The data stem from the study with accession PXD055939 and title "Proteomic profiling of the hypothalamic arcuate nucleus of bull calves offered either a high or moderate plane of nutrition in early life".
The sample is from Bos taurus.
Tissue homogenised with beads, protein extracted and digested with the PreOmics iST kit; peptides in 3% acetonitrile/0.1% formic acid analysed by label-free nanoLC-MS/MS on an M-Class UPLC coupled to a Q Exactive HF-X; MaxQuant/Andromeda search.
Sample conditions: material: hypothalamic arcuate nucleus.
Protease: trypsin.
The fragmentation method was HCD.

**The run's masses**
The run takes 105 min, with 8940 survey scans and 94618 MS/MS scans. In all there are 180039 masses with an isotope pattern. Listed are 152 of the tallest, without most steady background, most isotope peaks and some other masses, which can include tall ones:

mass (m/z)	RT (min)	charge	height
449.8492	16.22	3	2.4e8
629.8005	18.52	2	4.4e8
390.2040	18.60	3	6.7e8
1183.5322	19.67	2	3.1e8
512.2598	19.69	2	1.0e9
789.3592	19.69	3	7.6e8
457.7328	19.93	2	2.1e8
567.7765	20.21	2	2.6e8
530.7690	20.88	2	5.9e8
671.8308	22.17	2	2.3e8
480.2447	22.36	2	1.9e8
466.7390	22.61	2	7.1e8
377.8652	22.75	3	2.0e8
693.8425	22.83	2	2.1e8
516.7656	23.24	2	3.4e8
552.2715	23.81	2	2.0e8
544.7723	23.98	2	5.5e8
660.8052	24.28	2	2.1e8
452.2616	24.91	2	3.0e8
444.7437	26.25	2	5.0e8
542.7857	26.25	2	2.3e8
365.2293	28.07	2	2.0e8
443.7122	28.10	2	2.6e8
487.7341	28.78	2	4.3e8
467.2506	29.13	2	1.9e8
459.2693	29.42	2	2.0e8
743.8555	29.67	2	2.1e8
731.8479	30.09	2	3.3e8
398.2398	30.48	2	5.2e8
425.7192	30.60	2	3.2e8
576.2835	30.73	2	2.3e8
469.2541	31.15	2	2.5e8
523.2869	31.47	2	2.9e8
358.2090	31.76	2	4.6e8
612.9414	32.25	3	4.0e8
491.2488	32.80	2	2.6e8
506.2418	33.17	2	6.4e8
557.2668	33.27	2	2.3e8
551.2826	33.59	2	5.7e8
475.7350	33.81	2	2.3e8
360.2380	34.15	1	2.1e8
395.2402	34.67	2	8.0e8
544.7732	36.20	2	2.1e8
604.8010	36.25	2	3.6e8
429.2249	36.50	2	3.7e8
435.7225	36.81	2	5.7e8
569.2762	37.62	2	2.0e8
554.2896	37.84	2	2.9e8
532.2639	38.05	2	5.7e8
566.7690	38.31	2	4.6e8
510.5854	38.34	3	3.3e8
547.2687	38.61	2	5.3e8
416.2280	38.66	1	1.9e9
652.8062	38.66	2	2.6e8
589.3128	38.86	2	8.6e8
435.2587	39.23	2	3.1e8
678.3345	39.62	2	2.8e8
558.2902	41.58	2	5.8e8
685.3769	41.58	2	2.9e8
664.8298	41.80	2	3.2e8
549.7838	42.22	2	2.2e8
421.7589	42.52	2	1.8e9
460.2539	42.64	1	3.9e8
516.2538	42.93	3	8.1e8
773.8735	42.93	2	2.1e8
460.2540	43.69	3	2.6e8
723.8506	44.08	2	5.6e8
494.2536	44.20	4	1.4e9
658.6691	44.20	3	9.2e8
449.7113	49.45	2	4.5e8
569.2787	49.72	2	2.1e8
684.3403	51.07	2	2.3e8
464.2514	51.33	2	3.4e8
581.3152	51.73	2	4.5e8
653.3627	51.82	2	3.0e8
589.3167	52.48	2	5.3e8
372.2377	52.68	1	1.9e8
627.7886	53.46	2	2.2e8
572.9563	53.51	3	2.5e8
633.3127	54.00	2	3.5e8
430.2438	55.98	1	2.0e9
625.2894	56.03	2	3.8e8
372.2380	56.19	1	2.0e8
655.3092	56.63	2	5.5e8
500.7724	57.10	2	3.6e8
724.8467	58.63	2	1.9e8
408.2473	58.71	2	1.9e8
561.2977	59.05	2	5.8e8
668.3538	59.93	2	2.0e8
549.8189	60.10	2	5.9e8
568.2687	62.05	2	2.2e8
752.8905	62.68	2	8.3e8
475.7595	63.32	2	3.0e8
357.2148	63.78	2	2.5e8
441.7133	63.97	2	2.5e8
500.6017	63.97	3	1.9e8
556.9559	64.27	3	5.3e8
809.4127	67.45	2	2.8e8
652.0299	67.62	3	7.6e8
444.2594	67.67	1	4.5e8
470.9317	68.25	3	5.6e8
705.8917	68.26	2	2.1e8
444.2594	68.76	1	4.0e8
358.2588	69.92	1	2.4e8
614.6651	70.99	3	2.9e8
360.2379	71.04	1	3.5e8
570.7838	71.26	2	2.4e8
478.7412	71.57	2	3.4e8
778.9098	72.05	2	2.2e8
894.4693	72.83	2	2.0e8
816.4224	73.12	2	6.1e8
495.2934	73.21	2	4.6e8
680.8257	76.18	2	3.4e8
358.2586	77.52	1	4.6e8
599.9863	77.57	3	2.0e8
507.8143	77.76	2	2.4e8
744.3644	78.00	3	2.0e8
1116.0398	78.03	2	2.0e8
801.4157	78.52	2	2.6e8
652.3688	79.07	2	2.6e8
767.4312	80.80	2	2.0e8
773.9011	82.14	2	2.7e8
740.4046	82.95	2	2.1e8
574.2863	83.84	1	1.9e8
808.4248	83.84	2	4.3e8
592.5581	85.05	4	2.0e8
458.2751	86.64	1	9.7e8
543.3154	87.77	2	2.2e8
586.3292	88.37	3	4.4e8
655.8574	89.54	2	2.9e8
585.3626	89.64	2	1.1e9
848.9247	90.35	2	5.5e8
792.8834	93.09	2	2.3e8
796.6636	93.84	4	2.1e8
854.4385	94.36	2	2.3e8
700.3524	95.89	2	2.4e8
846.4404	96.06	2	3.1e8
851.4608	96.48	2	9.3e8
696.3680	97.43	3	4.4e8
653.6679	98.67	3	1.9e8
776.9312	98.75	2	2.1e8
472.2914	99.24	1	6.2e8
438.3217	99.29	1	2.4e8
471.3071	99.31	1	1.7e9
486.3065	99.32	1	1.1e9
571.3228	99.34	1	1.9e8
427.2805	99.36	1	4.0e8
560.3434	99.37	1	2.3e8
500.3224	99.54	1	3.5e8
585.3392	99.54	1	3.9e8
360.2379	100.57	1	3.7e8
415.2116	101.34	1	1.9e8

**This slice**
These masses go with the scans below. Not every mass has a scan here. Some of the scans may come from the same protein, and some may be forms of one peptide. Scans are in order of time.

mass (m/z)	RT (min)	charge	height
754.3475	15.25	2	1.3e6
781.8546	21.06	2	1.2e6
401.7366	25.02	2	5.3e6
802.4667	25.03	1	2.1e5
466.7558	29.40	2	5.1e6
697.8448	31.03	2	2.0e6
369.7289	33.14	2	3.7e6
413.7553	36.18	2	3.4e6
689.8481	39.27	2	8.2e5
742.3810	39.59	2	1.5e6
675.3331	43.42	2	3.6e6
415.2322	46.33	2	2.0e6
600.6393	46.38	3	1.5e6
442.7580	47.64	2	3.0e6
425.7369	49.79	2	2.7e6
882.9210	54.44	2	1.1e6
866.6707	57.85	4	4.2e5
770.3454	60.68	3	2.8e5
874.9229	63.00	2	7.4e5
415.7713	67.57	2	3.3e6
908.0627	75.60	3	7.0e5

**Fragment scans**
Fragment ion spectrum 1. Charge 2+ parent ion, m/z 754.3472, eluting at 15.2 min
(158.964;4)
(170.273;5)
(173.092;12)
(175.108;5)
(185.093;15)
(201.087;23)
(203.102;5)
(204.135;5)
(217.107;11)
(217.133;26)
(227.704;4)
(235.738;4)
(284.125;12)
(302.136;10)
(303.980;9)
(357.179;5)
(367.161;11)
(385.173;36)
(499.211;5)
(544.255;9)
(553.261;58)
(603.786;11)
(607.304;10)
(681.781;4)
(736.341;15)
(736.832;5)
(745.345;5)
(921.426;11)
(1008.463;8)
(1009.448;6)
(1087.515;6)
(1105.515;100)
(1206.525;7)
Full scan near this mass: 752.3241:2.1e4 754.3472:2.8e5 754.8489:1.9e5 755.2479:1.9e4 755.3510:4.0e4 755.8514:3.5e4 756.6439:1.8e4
Peak labels: 204.135: y2 +GK | 607.304: y7 | 736.341: y8 +E | 921.426: y10 +GQ | 1008.463: y11 +S | 1105.515: y12 +P | 553.261: y12++ | 603.786: y13++ +T | 201.087: b2 +AE | 302.136: b3 +T | 1087.515: y12-H2O | 544.255: y12-H2O++ | 284.125: b3-H2O | 385.173: b4-H2O | 173.092: a2 | 745.345: precursor-H2O++ | 175.108: int TT-CO | 185.093: int PS | 203.102: int TT
Top hit: AETTPSGQEGTSSAGK
Assignment confidence: confident, 99%
Protein: G protein regulated inducer of neurite outgrowth 1 (GPRIN1, F1N748)

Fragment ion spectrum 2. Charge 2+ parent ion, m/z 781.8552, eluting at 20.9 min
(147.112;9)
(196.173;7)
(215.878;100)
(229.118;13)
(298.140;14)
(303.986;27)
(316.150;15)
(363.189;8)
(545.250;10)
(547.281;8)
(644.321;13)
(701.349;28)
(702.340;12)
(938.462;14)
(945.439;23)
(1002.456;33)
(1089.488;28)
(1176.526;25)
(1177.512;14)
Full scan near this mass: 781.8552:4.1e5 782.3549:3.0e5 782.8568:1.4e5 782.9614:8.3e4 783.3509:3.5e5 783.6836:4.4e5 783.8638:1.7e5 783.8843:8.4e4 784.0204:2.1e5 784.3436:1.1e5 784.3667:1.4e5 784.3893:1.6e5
Peak labels: 147.112: y1 +K | 363.189: y3 +SE | 547.281: y5 +PS | 644.321: y6 +P | 701.349: y7 +G | 945.439: y9 +PM[Oxidation] | 1002.456: y10 +G | 1089.488: y11 +S | 545.250: y11++ | 1176.526: y12 +S | 229.118: b2 +ID | 316.150: b3 +S | 938.462: y10-CH4SO | 298.140: b3-H2O
Top hit: IDSASSGPM[Oxidation]GPPSSEK
Assignment confidence: confident, 99%
Protein: G protein regulated inducer of neurite outgrowth 1 (GPRIN1, F1N748)

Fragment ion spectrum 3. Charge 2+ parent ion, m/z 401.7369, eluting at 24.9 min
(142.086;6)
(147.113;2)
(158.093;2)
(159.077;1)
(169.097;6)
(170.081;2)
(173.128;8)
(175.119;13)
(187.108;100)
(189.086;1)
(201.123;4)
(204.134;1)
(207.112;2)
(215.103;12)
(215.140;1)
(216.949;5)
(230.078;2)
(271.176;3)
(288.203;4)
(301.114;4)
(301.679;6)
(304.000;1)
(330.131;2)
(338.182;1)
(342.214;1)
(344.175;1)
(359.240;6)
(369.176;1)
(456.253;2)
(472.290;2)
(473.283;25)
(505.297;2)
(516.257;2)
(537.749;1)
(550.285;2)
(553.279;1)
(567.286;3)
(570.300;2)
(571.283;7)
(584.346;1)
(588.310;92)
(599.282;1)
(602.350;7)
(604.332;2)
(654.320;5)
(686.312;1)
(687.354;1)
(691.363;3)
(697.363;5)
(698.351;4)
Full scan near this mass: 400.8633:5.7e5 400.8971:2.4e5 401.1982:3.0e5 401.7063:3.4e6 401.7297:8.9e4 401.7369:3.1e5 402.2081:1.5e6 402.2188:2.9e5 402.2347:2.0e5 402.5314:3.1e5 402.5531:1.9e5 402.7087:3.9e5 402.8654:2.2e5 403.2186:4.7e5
Peak labels: 147.113: y1 +K | 204.134: y2 +G | 505.297: y5 +TSL | 602.350: y6 +P | 301.679: y6++ | 201.123: b2 +VT | 187.108: y2-NH3 | 584.346: y6-H2O | 173.128: a2
Top hit: VTPTSLGK
Assignment confidence: fairly confident, 95%
Protein: G protein regulated inducer of neurite outgrowth 1 (GPRIN1, F1N748)

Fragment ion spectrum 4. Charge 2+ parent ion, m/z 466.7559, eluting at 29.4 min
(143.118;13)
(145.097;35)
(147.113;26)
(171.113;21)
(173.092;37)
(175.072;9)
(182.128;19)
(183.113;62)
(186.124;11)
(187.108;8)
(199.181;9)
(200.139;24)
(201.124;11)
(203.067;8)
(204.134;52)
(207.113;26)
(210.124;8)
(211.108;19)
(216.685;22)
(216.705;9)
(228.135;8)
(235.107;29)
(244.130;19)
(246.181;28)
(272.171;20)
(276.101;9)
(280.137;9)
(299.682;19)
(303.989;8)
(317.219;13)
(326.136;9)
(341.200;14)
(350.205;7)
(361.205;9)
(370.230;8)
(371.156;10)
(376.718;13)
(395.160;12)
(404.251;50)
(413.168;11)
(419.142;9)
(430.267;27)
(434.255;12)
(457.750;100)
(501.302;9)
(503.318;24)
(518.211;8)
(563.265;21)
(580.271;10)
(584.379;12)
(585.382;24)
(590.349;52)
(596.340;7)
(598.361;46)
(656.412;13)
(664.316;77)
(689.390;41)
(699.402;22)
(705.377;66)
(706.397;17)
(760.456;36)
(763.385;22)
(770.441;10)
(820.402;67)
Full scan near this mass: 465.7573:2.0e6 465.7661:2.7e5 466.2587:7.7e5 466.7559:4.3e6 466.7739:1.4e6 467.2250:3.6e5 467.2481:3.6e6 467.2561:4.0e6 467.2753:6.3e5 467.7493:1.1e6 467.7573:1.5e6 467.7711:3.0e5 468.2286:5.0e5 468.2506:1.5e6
Peak labels: 147.113: y1 +K | 204.134: y2 +G | 317.219: y3 +I | 404.251: y4 +S | 503.318: y5 +V | 590.349: y6 +S | 705.377: y7 +D | 228.135: b2 +QV | 186.124: y2-H2O | 187.108: y2-NH3 | 210.124: b2-H2O | 211.108: b2-NH3 | 326.136: b3-NH3 | 413.168: b4-NH3 | 200.139: a2 | 457.750: precursor-H2O++
Top hit: QVDSVSIGK
Assignment confidence: confident, 99%
Protein: G protein regulated inducer of neurite outgrowth 1 (GPRIN1, F1N748)
Another precursor seems to contribute: LGVTSDDVK, charge 2, m/z 467.25; its peaks: 171.113: b2 | 246.181: y2 | 361.205: y3 | 563.265: y5 | 664.316: y6 | 763.385: y7 | 820.402: y8

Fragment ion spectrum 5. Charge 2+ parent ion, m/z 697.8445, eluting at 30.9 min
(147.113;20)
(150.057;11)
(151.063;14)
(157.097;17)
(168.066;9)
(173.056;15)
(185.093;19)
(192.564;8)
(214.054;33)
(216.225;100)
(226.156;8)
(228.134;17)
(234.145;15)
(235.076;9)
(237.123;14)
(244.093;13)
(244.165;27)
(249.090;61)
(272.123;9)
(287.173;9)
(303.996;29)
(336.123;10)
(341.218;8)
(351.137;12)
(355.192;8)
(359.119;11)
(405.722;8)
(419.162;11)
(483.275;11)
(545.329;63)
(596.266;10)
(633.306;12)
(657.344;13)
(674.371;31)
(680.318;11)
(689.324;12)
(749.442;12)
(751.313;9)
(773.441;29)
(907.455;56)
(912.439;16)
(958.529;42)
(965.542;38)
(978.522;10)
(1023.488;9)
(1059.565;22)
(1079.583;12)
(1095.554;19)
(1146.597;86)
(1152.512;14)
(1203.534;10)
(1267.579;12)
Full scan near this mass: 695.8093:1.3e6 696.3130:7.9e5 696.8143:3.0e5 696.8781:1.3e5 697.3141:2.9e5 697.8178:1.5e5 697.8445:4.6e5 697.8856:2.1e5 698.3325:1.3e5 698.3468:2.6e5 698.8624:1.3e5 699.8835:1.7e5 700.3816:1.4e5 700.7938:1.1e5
Peak labels: 147.113: y1 +K | 545.329: y5 | 674.371: y6 +E | 773.441: y7 +V | 958.529: y9 +GQ | 1059.565: y10 +T | 1146.597: y11 +S | 249.090: b2 +TM[Oxidation] | 336.123: b3 +S | 657.344: y6-NH3 | 185.093: b2-CH4SO | 272.123: b3-CH4SO | 419.162: b4-H2O | 689.324: precursor-NH3++
Top hit: TM[Oxidation]STGQVEPTSLK
Assignment confidence: confident, 99%
Protein: G protein regulated inducer of neurite outgrowth 1 (GPRIN1, F1N748)

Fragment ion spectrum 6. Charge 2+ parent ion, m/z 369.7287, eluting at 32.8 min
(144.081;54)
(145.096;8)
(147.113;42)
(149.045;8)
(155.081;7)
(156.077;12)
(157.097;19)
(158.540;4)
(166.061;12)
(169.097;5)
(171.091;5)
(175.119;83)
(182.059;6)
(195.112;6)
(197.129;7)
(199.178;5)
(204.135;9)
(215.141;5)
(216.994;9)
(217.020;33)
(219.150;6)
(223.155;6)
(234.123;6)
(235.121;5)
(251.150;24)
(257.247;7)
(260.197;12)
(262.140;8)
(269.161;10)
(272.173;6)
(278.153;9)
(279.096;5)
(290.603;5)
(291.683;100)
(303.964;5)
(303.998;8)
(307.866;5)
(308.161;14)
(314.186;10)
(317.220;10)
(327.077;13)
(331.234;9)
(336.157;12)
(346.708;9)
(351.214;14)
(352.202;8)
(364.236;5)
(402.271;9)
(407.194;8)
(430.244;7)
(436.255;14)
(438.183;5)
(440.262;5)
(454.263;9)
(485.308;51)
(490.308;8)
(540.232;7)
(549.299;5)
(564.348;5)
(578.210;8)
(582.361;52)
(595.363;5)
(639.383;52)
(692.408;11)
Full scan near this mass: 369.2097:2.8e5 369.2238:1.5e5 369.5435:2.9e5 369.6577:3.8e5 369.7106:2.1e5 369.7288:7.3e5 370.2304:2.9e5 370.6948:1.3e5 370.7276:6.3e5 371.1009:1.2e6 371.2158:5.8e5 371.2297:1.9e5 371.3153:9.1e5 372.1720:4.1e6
Peak labels: 147.113: y1 +K | 204.135: y2 +G | 317.220: y3 +L | 485.308: y5 +PA | 582.361: y6 +P | 291.683: y6++ | 639.383: y7 +G | 157.097: b2 +VG | 436.255: int PPALG
Top hit: VGPPALGK
Assignment confidence: confident, 98%
Protein: G protein regulated inducer of neurite outgrowth 1 (GPRIN1, F1N748)

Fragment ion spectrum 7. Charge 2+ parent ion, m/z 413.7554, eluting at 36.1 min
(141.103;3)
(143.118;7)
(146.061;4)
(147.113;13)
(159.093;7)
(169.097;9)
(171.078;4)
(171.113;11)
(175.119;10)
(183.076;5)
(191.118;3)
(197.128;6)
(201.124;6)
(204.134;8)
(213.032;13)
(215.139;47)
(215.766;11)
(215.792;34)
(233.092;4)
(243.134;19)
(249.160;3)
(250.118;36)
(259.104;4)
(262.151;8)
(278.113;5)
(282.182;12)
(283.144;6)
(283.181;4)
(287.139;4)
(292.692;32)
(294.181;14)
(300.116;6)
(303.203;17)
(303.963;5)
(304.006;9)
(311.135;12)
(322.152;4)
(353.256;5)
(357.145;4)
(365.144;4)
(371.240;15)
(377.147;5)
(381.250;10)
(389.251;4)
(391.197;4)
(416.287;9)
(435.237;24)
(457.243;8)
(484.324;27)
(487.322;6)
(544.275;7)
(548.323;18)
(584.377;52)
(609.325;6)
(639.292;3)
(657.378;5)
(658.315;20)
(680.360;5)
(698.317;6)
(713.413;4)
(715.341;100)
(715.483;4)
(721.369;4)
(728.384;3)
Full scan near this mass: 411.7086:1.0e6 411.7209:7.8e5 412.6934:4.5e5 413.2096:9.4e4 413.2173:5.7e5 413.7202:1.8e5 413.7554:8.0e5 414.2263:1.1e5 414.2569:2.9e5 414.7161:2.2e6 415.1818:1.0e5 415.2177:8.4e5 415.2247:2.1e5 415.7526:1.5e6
Peak labels: 147.113: y1 +K | 204.134: y2 +G | 303.203: y3 +V | 416.287: y4 +I | 487.322: y5 +A | 584.377: y6 +P | 292.692: y6++ | 713.413: y7 +E | 243.134: b2 +IE | 215.139: a2 | 282.182: int PAI | 381.250: int PAIV
Top hit: IEPAIVGK
Assignment confidence: confident, 99%
Protein: G protein regulated inducer of neurite outgrowth 1 (GPRIN1, F1N748)
Another precursor seems to contribute: IGNSYFK, charge 2, m/z 414.72; its peaks: 171.113: b2 | 294.181: y2 | 457.243: y3 | 544.275: y4 | 658.315: y5 | 715.341: y6

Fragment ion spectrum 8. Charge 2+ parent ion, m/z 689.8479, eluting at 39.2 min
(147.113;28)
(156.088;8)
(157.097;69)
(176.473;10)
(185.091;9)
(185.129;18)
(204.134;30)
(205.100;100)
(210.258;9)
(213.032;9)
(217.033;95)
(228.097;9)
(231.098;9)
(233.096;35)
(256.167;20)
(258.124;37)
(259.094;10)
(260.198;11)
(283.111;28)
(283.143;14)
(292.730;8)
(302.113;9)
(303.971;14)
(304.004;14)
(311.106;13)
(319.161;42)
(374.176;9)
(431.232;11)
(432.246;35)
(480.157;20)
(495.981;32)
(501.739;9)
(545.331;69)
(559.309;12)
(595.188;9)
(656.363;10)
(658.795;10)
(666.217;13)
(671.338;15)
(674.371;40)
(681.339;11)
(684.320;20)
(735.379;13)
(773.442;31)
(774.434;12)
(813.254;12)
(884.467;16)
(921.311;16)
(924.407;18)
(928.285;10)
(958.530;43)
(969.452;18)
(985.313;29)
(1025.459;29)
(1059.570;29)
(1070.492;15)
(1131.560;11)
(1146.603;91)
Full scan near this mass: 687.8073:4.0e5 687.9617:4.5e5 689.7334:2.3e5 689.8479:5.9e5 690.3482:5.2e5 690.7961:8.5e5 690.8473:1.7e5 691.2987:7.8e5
Compared with scan 5, this peptide measures about 15.99 Da lighter. Recurring here: scan 5's y1, y5, y6, y7, y9, y10 and y11. Moved by the same mass: scan 5's b2 to 233.096.
Peak labels: 147.113: y1 +K | 260.198: y2 +L | 545.331: y5 +PTS | 674.371: y6 +E | 773.442: y7 +V | 958.530: y9 +GQ | 1059.570: y10 +T | 1146.603: y11 +S | 233.096: b2 +TM | 656.363: y6-H2O | 884.467: y8-NH3 | 205.100: a2 | 681.339: precursor-NH3++
Top hit: TMSTGQVEPTSLK
Assignment confidence: confident, 99%
Protein: G protein regulated inducer of neurite outgrowth 1 (GPRIN1, F1N748)

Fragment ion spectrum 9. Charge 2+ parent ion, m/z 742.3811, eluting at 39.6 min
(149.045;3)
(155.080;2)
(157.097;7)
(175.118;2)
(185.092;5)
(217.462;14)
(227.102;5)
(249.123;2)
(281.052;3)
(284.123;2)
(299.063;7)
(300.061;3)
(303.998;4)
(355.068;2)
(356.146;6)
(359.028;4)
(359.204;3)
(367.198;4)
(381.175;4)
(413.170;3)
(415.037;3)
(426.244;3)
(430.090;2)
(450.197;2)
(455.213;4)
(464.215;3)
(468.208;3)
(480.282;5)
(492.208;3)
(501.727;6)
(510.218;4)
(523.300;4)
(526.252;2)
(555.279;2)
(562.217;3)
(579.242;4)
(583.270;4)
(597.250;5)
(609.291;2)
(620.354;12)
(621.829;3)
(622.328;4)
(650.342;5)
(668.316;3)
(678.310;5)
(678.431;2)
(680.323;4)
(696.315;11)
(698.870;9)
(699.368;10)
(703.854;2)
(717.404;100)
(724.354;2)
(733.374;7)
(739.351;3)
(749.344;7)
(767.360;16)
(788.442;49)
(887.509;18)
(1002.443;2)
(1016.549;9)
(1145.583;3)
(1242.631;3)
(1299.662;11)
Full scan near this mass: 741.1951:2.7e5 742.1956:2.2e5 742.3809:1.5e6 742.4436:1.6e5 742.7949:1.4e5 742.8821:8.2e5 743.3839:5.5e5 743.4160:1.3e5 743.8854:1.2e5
Peak labels: 175.118: y1 +R | 426.244: y4 +PGP | 523.300: y5 +P | 620.354: y6 +P | 717.404: y7 +P | 359.204: y7++ | 788.442: y8 +A | 887.509: y9 +V | 1016.549: y10 +E | 1145.583: y11 +E | 1242.631: y12 +P | 621.829: y12++ | 1299.662: y13 +G | 650.342: y13++ | 698.870: y14++ +P | 185.092: b2 +SP | 468.208: b5 +GPE | 597.250: b6 +E | 696.315: b7 +V | 767.360: b8 +A | 450.197: b5-H2O | 579.242: b6-H2O | 678.310: b7-H2O | 749.344: b8-H2O | 157.097: a2 | 733.374: precursor-H2O++ | 155.080: int PG | 227.102: int PE | 284.123: int GPE | 356.146: int PEE | 381.175: int PGPE | 455.213: int PEEV | 510.218: int PGPEE | 526.252: int PEEVA | 609.291: int PGPEEV | 622.328: y12++ isotope | 699.368: y14++ isotope
Top hit: SPGPEEVAPPPPGPR
Assignment confidence: confident, 99%
Protein: G protein regulated inducer of neurite outgrowth 1 (GPRIN1, F1N748)

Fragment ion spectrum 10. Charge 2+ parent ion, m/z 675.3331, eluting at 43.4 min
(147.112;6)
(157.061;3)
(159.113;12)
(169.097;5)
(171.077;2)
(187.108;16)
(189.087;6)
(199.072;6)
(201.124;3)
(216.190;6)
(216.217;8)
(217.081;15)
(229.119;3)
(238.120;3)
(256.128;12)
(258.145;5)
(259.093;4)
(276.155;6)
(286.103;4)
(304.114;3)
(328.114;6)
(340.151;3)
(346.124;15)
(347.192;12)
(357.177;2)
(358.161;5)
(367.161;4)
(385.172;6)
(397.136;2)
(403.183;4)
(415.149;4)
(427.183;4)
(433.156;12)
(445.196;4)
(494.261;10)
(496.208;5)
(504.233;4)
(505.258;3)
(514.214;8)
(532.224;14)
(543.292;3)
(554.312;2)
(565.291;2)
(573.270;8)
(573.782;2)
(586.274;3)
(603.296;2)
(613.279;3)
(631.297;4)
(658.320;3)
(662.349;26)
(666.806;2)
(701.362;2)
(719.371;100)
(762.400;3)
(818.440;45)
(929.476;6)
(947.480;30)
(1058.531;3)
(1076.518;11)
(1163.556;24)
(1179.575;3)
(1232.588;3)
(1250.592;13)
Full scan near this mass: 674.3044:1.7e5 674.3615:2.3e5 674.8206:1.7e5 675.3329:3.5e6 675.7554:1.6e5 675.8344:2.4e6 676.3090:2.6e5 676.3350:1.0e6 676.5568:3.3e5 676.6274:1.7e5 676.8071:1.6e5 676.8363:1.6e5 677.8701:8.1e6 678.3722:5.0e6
Peak labels: 147.112: y1 +K | 276.155: y2 +E | 347.192: y3 +A | 494.261: y4 +F | 662.349: y6 +PA | 719.371: y7 +G | 818.440: y8 +V | 947.480: y9 +E | 1076.518: y10 +E | 1163.556: y11 +S | 1250.592: y12 +S | 187.108: b2 +VS | 403.183: b4 +SE | 532.224: b5 +E | 631.297: b6 +V | 258.145: y2-H2O | 701.362: y7-H2O | 929.476: y9-H2O | 1232.588: y12-H2O | 169.097: b2-H2O | 256.128: b3-H2O | 385.172: b4-H2O | 514.214: b5-H2O | 613.279: b6-H2O | 159.113: a2 | 504.233: a5 | 603.296: a6 | 189.087: int SE-CO | 199.072: int SE-H2O | 201.124: int EV-CO | 217.081: int SE | 229.119: int EV | 259.093: int EE | 286.103: int SSE-H2O | 304.114: int SSE | 328.114: int SEE-H2O | 340.151: int EEV-H2O | 346.124: int SEE | 358.161: int EEV | 433.156: int SSEE | 445.196: int SEEV
Top hit: VSSEEVGPAFAEK
Assignment confidence: confident, 99%
Protein: G protein regulated inducer of neurite outgrowth 1 (GPRIN1, F1N748)

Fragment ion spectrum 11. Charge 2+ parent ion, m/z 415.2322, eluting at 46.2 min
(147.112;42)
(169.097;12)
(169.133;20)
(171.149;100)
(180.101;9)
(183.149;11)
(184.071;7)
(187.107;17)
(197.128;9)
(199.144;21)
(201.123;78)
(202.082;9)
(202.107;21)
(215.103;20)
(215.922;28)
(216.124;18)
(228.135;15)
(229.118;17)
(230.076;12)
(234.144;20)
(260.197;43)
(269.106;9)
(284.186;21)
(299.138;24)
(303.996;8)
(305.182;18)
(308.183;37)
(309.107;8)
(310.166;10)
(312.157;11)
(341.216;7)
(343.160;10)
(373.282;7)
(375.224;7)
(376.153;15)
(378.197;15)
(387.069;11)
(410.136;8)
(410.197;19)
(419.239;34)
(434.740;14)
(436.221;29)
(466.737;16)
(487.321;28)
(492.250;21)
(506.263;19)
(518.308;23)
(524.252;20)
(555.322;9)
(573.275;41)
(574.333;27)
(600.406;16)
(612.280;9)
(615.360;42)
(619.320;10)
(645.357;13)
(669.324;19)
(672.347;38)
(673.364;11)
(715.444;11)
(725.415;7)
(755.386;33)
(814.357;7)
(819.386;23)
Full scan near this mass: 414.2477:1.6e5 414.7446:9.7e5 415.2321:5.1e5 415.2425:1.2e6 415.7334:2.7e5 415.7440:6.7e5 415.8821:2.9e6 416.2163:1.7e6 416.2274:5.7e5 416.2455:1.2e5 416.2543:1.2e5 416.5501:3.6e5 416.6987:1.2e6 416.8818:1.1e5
Peak labels: 419.239: y3 +FPR | 518.308: y4 +V | 615.360: y5 +P | 308.183: y5++ | 215.103: b2 +VD | 312.157: b3 +P | 187.107: a2
Top hit: VDPVFPR
Assignment confidence: leaning, 75%
Protein: G protein regulated inducer of neurite outgrowth 1 (GPRIN1, F1N748), if the peptide is right
Another precursor seems to contribute: VVDLM[Oxidation]VHMASK, charge 3, m/z 415.88; its peaks: 147.112: y1 | 199.144: b2 | 234.144: y2 | 305.182: y3 | 436.221: y4 | 672.347: y6 | 819.386: y7

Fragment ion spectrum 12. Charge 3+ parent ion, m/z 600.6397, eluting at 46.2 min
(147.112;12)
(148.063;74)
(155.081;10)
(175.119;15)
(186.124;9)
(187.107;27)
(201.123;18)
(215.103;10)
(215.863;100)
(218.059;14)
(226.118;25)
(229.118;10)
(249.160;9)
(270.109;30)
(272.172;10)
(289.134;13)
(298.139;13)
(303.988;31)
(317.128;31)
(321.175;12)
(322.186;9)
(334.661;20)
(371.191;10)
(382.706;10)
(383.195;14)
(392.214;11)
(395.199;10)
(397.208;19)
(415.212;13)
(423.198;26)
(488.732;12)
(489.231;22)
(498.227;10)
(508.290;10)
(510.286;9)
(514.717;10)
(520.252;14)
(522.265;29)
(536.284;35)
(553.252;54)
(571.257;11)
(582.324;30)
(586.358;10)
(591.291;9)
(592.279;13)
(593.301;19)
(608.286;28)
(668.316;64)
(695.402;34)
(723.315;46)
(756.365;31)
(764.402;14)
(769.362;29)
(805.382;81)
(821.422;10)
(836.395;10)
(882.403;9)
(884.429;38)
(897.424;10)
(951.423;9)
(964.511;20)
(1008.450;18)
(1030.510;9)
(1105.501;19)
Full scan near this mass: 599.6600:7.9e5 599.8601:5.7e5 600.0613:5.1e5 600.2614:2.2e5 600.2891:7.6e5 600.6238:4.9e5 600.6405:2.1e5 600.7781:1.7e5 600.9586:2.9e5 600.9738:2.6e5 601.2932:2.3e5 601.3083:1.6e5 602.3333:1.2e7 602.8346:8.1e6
Peak labels: 147.112: y1 +K | 392.214: y4 +STG | 608.286: y6 +SE | 723.315: y7 +D | 836.395: y8 +I | 951.423: y9 +D | 1008.450: y10 +G | 1105.501: y11 +P | 553.252: y11++ | 186.124: b2 +GK | 582.324: b6 | 695.402: b7 +L | 964.511: b10 +PGD | 187.107: y2-NH3 | 395.199: b4-NH3 | 270.109: int PGD | 298.139: int PEA | 397.208: int PEAV
Top hit: GKPEAVLPGDIDSESTGK
Assignment confidence: confident, 99%
Protein: G protein regulated inducer of neurite outgrowth 1 (GPRIN1, F1N748)
Another precursor seems to contribute: C[Carbamidomethyl]GVQSFYSPR, charge 2, m/z 600.78; its peaks: 175.119: y1 | 218.059: b2 | 272.172: y2 | 317.128: b3 | 522.265: y4 | 756.365: y6 | 884.429: y7

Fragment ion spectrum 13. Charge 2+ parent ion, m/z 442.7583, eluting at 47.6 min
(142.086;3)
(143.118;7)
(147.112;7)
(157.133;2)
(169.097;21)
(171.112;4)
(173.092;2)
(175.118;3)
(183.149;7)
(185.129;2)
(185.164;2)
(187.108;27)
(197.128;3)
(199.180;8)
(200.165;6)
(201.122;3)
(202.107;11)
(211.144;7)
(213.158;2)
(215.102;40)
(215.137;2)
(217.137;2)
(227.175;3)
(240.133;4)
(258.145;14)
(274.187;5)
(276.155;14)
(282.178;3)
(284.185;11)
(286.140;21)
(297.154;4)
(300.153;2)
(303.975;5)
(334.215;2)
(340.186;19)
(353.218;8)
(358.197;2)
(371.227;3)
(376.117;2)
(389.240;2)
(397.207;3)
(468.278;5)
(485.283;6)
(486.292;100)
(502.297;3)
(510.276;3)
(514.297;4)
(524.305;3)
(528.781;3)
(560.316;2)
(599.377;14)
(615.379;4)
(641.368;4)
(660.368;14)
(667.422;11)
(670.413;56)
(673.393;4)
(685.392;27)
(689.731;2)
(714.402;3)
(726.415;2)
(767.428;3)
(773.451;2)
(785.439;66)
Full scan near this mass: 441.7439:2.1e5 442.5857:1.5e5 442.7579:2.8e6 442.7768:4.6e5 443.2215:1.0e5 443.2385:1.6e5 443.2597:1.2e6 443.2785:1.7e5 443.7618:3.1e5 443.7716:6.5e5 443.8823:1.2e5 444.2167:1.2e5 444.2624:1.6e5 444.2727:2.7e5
Peak labels: 147.112: y1 +K | 276.155: y2 +E | 389.240: y3 +L | 486.292: y4 +P | 599.377: y5 +L | 670.413: y6 +A | 785.439: y7 +D | 215.102: b2 +VD | 286.140: b3 +A | 371.227: y3-H2O | 468.278: y4-H2O | 767.428: y7-H2O | 187.108: a2 | 258.145: a3 | 157.133: int AL-CO | 183.149: int LP-CO | 185.129: int AL | 211.144: int LP | 282.178: int ALP | 300.153: int DAL | 340.186: int PLE | 397.207: int DALP
Top hit: VDALPLEK
Assignment confidence: confident, 99%
Protein: G protein regulated inducer of neurite outgrowth 1 (GPRIN1, F1N748)

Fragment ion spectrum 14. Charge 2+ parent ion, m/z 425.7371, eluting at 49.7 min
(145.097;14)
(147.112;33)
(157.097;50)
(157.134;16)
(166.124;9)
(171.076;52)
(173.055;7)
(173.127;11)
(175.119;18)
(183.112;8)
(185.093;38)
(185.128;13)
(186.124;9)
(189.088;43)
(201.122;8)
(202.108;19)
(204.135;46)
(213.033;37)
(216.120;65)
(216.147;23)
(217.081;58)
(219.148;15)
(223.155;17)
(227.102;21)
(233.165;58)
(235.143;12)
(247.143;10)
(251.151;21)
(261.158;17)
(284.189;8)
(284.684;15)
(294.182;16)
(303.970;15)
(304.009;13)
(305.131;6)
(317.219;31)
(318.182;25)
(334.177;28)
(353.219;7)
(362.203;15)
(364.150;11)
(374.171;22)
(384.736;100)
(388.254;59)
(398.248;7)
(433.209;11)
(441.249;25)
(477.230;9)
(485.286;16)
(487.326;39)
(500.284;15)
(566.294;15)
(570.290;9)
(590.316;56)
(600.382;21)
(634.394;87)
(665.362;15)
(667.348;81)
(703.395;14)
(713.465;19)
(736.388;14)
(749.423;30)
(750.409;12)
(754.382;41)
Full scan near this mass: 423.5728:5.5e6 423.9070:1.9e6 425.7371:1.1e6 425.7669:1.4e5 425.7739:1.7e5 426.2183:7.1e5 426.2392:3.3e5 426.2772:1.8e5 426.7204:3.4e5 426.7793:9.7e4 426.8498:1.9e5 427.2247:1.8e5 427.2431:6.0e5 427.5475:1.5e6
Peak labels: 147.112: y1 +K | 204.135: y2 +G | 317.219: y3 +L | 388.254: y4 +A | 487.326: y5 +V | 634.394: y6 +F | 749.423: y7 +D | 217.081: b2 +TD | 364.150: b3 +F | 186.124: y2-H2O | 189.088: a2 | 318.182: int FVA | 433.209: int DFVA
Top hit: TDFVALGK
Assignment confidence: confident, 99%
Protein: G protein regulated inducer of neurite outgrowth 1 (GPRIN1, F1N748)

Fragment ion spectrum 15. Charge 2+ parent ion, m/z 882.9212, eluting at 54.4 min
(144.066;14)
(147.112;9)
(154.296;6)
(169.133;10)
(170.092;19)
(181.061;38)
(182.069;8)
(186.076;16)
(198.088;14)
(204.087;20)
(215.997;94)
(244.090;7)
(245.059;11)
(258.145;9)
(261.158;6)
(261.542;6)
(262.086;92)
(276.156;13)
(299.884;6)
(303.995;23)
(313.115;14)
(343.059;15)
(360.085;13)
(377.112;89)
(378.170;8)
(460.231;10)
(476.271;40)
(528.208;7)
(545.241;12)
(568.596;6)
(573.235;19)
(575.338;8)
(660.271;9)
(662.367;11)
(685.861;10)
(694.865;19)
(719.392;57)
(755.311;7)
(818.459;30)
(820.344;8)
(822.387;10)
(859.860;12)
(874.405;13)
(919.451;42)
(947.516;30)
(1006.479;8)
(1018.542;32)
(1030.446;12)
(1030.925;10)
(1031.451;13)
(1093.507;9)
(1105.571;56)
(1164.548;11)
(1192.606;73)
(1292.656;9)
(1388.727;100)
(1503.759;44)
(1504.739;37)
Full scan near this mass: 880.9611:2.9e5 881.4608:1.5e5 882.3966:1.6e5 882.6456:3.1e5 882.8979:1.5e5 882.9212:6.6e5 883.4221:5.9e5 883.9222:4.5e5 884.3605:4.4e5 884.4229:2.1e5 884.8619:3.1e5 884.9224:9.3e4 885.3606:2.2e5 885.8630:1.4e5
Peak labels: 147.112: y1 +K | 276.156: y2 +E | 476.271: y4 +SL | 575.338: y5 +V | 662.367: y6 +S | 719.392: y7 +G | 818.459: y8 +V | 947.516: y9 +E | 1018.542: y10 +A | 1105.571: y11 +S | 1192.606: y12 +S | 1388.727: y14 +PV | 694.865: y14++ | 1503.759: y15 +D | 262.086: b2 +NM[Oxidation] | 377.112: b3 +D | 573.235: b5 +PV | 660.271: b6 +S | 258.145: y2-H2O | 685.861: y14-H2O++ | 198.088: b2-CH4SO | 245.059: b2-NH3 | 313.115: b3-CH4SO | 360.085: b3-NH3 | 545.241: a5 | 874.405: precursor-NH3++
Top hit: NM[Oxidation]DPVSSAEVGSVSLEK
Assignment confidence: confident, 99%
Protein: G protein regulated inducer of neurite outgrowth 1 (GPRIN1, F1N748)

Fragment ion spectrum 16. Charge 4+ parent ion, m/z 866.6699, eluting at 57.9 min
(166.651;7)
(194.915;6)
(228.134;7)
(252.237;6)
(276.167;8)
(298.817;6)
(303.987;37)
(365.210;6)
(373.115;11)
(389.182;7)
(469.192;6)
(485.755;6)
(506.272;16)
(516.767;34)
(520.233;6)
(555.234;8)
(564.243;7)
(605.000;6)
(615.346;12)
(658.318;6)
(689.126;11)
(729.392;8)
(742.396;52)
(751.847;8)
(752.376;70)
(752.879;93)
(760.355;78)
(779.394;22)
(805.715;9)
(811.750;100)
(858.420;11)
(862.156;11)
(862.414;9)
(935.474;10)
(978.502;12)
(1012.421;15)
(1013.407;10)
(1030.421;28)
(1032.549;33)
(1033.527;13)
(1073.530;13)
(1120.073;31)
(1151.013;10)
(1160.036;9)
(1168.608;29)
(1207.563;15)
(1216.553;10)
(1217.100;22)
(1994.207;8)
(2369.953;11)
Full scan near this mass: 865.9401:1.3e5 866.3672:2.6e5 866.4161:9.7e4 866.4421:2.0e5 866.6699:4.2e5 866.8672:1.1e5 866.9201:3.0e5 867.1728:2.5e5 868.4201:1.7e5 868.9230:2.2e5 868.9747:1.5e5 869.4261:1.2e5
Peak labels: 935.474: y9 | 1032.549: y10 +P | 516.767: y10++ | 978.502: y20++ | 1120.073: y23++ +PAD | 1168.608: y24++ +P | 779.394: y24+++ | 1217.100: y25++ +P | 811.750: y25+++ | 1030.421: b10 | 564.243: b11++ +P | 615.346: y6-NH3 | 1012.421: b10-H2O | 1013.407: b10-NH3 | 555.234: b11-H2O++ | 1151.013: b24-NH3++ | 1207.563: b25-NH3++ | 862.156: precursor-NH3++++ | 373.115: int PC[Carbamidomethyl]D | 862.414: precursor-NH3++++ isotope
Top hit: QADGKPC[Carbamidomethyl]DSAPPPADGGGRVEPASLPSSEASSLVR isolated at M+1
Assignment confidence: tentative, 60%
Protein: G protein regulated inducer of neurite outgrowth 1 (GPRIN1, F1N748), if the peptide is right

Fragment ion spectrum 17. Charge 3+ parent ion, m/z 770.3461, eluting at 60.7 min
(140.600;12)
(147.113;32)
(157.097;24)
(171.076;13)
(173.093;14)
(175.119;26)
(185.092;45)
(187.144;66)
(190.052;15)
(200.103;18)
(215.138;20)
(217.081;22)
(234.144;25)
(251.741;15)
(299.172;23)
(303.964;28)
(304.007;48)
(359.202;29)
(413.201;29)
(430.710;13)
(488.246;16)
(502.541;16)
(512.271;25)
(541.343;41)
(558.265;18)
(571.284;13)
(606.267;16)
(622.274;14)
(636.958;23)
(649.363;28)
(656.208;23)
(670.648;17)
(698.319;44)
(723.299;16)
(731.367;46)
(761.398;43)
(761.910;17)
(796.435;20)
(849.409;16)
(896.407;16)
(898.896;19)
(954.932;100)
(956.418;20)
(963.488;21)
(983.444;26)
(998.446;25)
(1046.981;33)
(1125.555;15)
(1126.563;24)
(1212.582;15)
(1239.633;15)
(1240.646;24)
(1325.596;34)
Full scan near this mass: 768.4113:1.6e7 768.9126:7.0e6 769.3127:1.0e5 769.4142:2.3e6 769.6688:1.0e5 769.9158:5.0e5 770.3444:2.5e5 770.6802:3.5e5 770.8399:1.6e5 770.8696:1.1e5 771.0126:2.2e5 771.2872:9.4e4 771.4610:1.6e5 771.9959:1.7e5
Peak labels: 147.113: y1 +K | 234.144: y2 +S | 723.299: y6 | 983.444: y8 +FL | 606.267: y10++ +PM | 1325.596: y11 +N | 954.932: y16++ | 998.446: y17++ +S | 1046.981: y18++ +P | 698.319: y18+++ | 217.081: b2 +TD
Top hit: TDPSPSENRNPMFLENMDSK
Assignment confidence: fairly confident, 90%
Protein: G protein regulated inducer of neurite outgrowth 1 (GPRIN1, F1N748)

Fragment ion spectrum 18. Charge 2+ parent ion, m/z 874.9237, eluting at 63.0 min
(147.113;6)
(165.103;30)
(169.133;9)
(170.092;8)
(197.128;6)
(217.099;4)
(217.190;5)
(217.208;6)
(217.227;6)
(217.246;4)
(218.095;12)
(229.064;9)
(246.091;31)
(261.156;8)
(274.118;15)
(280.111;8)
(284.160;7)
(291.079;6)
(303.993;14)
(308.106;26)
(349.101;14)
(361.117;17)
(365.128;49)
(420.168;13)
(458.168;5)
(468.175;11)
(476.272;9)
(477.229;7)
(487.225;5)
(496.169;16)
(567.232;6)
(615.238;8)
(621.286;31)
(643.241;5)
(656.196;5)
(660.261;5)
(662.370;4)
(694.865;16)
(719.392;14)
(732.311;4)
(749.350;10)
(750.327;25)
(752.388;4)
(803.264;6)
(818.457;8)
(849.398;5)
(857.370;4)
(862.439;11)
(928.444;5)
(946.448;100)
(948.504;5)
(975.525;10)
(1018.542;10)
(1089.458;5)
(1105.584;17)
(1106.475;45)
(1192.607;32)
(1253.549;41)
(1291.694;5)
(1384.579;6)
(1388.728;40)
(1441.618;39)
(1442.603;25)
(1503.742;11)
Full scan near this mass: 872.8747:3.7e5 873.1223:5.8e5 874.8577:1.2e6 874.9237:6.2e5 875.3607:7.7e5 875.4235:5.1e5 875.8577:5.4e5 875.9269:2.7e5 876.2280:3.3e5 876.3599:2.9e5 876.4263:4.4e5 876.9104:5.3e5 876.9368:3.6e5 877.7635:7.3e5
Relative to scan 15, this peptide measures about 15.99 Da lighter. The peaks in common include scan 15's y7, y8, y10, y11, y12, y14, y14++ and y15. Moved by the same mass: scan 15's b2 to 246.091, b3 to 361.117.
Peak labels: 147.113: y1 +K | 476.272: y4 +SLE | 662.370: y6 +SV | 719.392: y7 +G | 818.457: y8 +V | 1018.542: y10 +AE | 1105.584: y11 +S | 1192.607: y12 +S | 1291.694: y13 +V | 1388.728: y14 +P | 694.865: y14++ | 1503.742: y15 +D | 752.388: y15++ | 246.091: b2 +NM | 361.117: b3 +D | 458.168: b4 +P | 229.064: b2-NH3 | 218.095: a2 | 284.160: int PVS
Top hit: NMDPVSSAEVGSVSLEK
Assignment confidence: confident, 99%
Protein: G protein regulated inducer of neurite outgrowth 1 (GPRIN1, F1N748)
Another precursor seems to contribute: FC[Carbamidomethyl]GMFC[Carbamidomethyl]PVEGSSENK, charge 2, m/z 874.86; its peaks: 261.156: y2 | 308.106: b2 | 365.128: b3 | 477.229: y4 | 496.169: b4 | 621.286: y6 | 643.241: b5 | 750.327: y7 | 803.264: b6 | 849.398: y8 | 946.448: y9 | 1106.475: y10 | 1253.549: y11 | 1384.579: y12 | 1441.618: y13

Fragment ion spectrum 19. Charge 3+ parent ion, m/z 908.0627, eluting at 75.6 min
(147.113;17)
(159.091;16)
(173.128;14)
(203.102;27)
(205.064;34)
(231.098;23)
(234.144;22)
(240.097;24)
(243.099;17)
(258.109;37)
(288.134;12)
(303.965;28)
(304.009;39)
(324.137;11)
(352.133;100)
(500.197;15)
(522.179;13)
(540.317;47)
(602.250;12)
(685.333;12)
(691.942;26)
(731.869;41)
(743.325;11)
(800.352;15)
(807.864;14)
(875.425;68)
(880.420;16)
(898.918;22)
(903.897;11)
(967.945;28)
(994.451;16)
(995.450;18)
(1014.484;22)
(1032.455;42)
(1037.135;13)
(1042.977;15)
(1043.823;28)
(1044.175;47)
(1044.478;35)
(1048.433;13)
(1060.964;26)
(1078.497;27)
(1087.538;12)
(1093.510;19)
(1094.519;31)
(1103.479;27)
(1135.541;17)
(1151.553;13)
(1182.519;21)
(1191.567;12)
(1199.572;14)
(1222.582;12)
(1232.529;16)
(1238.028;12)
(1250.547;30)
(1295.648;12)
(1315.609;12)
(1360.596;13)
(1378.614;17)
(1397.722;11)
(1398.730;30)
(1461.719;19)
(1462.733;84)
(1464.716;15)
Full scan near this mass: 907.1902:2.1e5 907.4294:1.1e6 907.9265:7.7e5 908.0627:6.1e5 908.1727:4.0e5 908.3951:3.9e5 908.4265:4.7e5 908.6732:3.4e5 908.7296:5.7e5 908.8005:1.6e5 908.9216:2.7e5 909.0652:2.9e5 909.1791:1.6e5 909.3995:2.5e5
Peak labels: 147.113: y1 +K | 1032.455: y9 | 1103.479: y10 +A | 1250.547: y11 +F | 1378.614: y12 +Q | 903.897: y15++ +EWL | 967.945: y17++ +GA | 1060.964: y19++ +GE | 1182.519: y21++ +NE | 231.098: b2 +TE | 602.250: b5 +QNE | 1232.529: y11-H2O | 1360.596: y12-H2O | 1238.028: y22-NH3++ | 203.102: a2 | 240.097: int EGA-H2O | 258.109: int EGA | 159.091: imm. W
Top hit: TEQNEGEGAEWLQFASC[Carbamidomethyl]GEDHTVK
Assignment confidence: fairly confident, 90%
Protein: Elongator complex protein 2 (ELP2, E1BEP7)

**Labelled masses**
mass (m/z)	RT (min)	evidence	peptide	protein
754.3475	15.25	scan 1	AETTPSGQEGTSSAGK	GPRIN1
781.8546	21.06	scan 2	IDSASSGPM[Oxidation]GPPSSEK	GPRIN1
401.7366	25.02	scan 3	VTPTSLGK	GPRIN1
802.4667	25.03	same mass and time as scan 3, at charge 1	VTPTSLGK	GPRIN1
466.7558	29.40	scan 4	QVDSVSIGK	GPRIN1
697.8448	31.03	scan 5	TM[Oxidation]STGQVEPTSLK	GPRIN1
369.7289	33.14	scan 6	VGPPALGK	GPRIN1
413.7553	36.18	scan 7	IEPAIVGK	GPRIN1
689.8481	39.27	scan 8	TMSTGQVEPTSLK	GPRIN1
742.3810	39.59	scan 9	SPGPEEVAPPPPGPR	GPRIN1
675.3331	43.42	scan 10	VSSEEVGPAFAEK	GPRIN1
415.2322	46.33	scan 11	VDPVFPR (uncertain)	GPRIN1, if the peptide is right
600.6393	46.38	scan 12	GKPEAVLPGDIDSESTGK	GPRIN1
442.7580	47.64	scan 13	VDALPLEK	GPRIN1
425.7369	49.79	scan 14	TDFVALGK	GPRIN1
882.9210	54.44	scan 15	NM[Oxidation]DPVSSAEVGSVSLEK	GPRIN1
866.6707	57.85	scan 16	QADGKPC[Carbamidomethyl]DSAPPPADGGGRVEPASLPSSEASSLVR isolated at M+1 (uncertain)	GPRIN1, if the peptide is right
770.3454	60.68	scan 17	TDPSPSENRNPMFLENMDSK	GPRIN1
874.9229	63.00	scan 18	NMDPVSSAEVGSVSLEK	GPRIN1
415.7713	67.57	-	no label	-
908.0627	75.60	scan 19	TEQNEGEGAEWLQFASC[Carbamidomethyl]GEDHTVK	ELP2

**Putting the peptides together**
- Scans 1, 2, 3, 4, 5, 6, 7, 8, 9, 10, 12, 13, 14, 15, 17 and 18: 14 peptides of G protein regulated inducer of neurite outgrowth 1 (GPRIN1, F1N748). These scans cover residues 137-156, 160-168, 185-192, 260-280, 368-397, 462-477, 502-509, 524-549, 566-573, 598-613 and 726-740 of its 963 residues. Scans 11 and 16 may belong here too.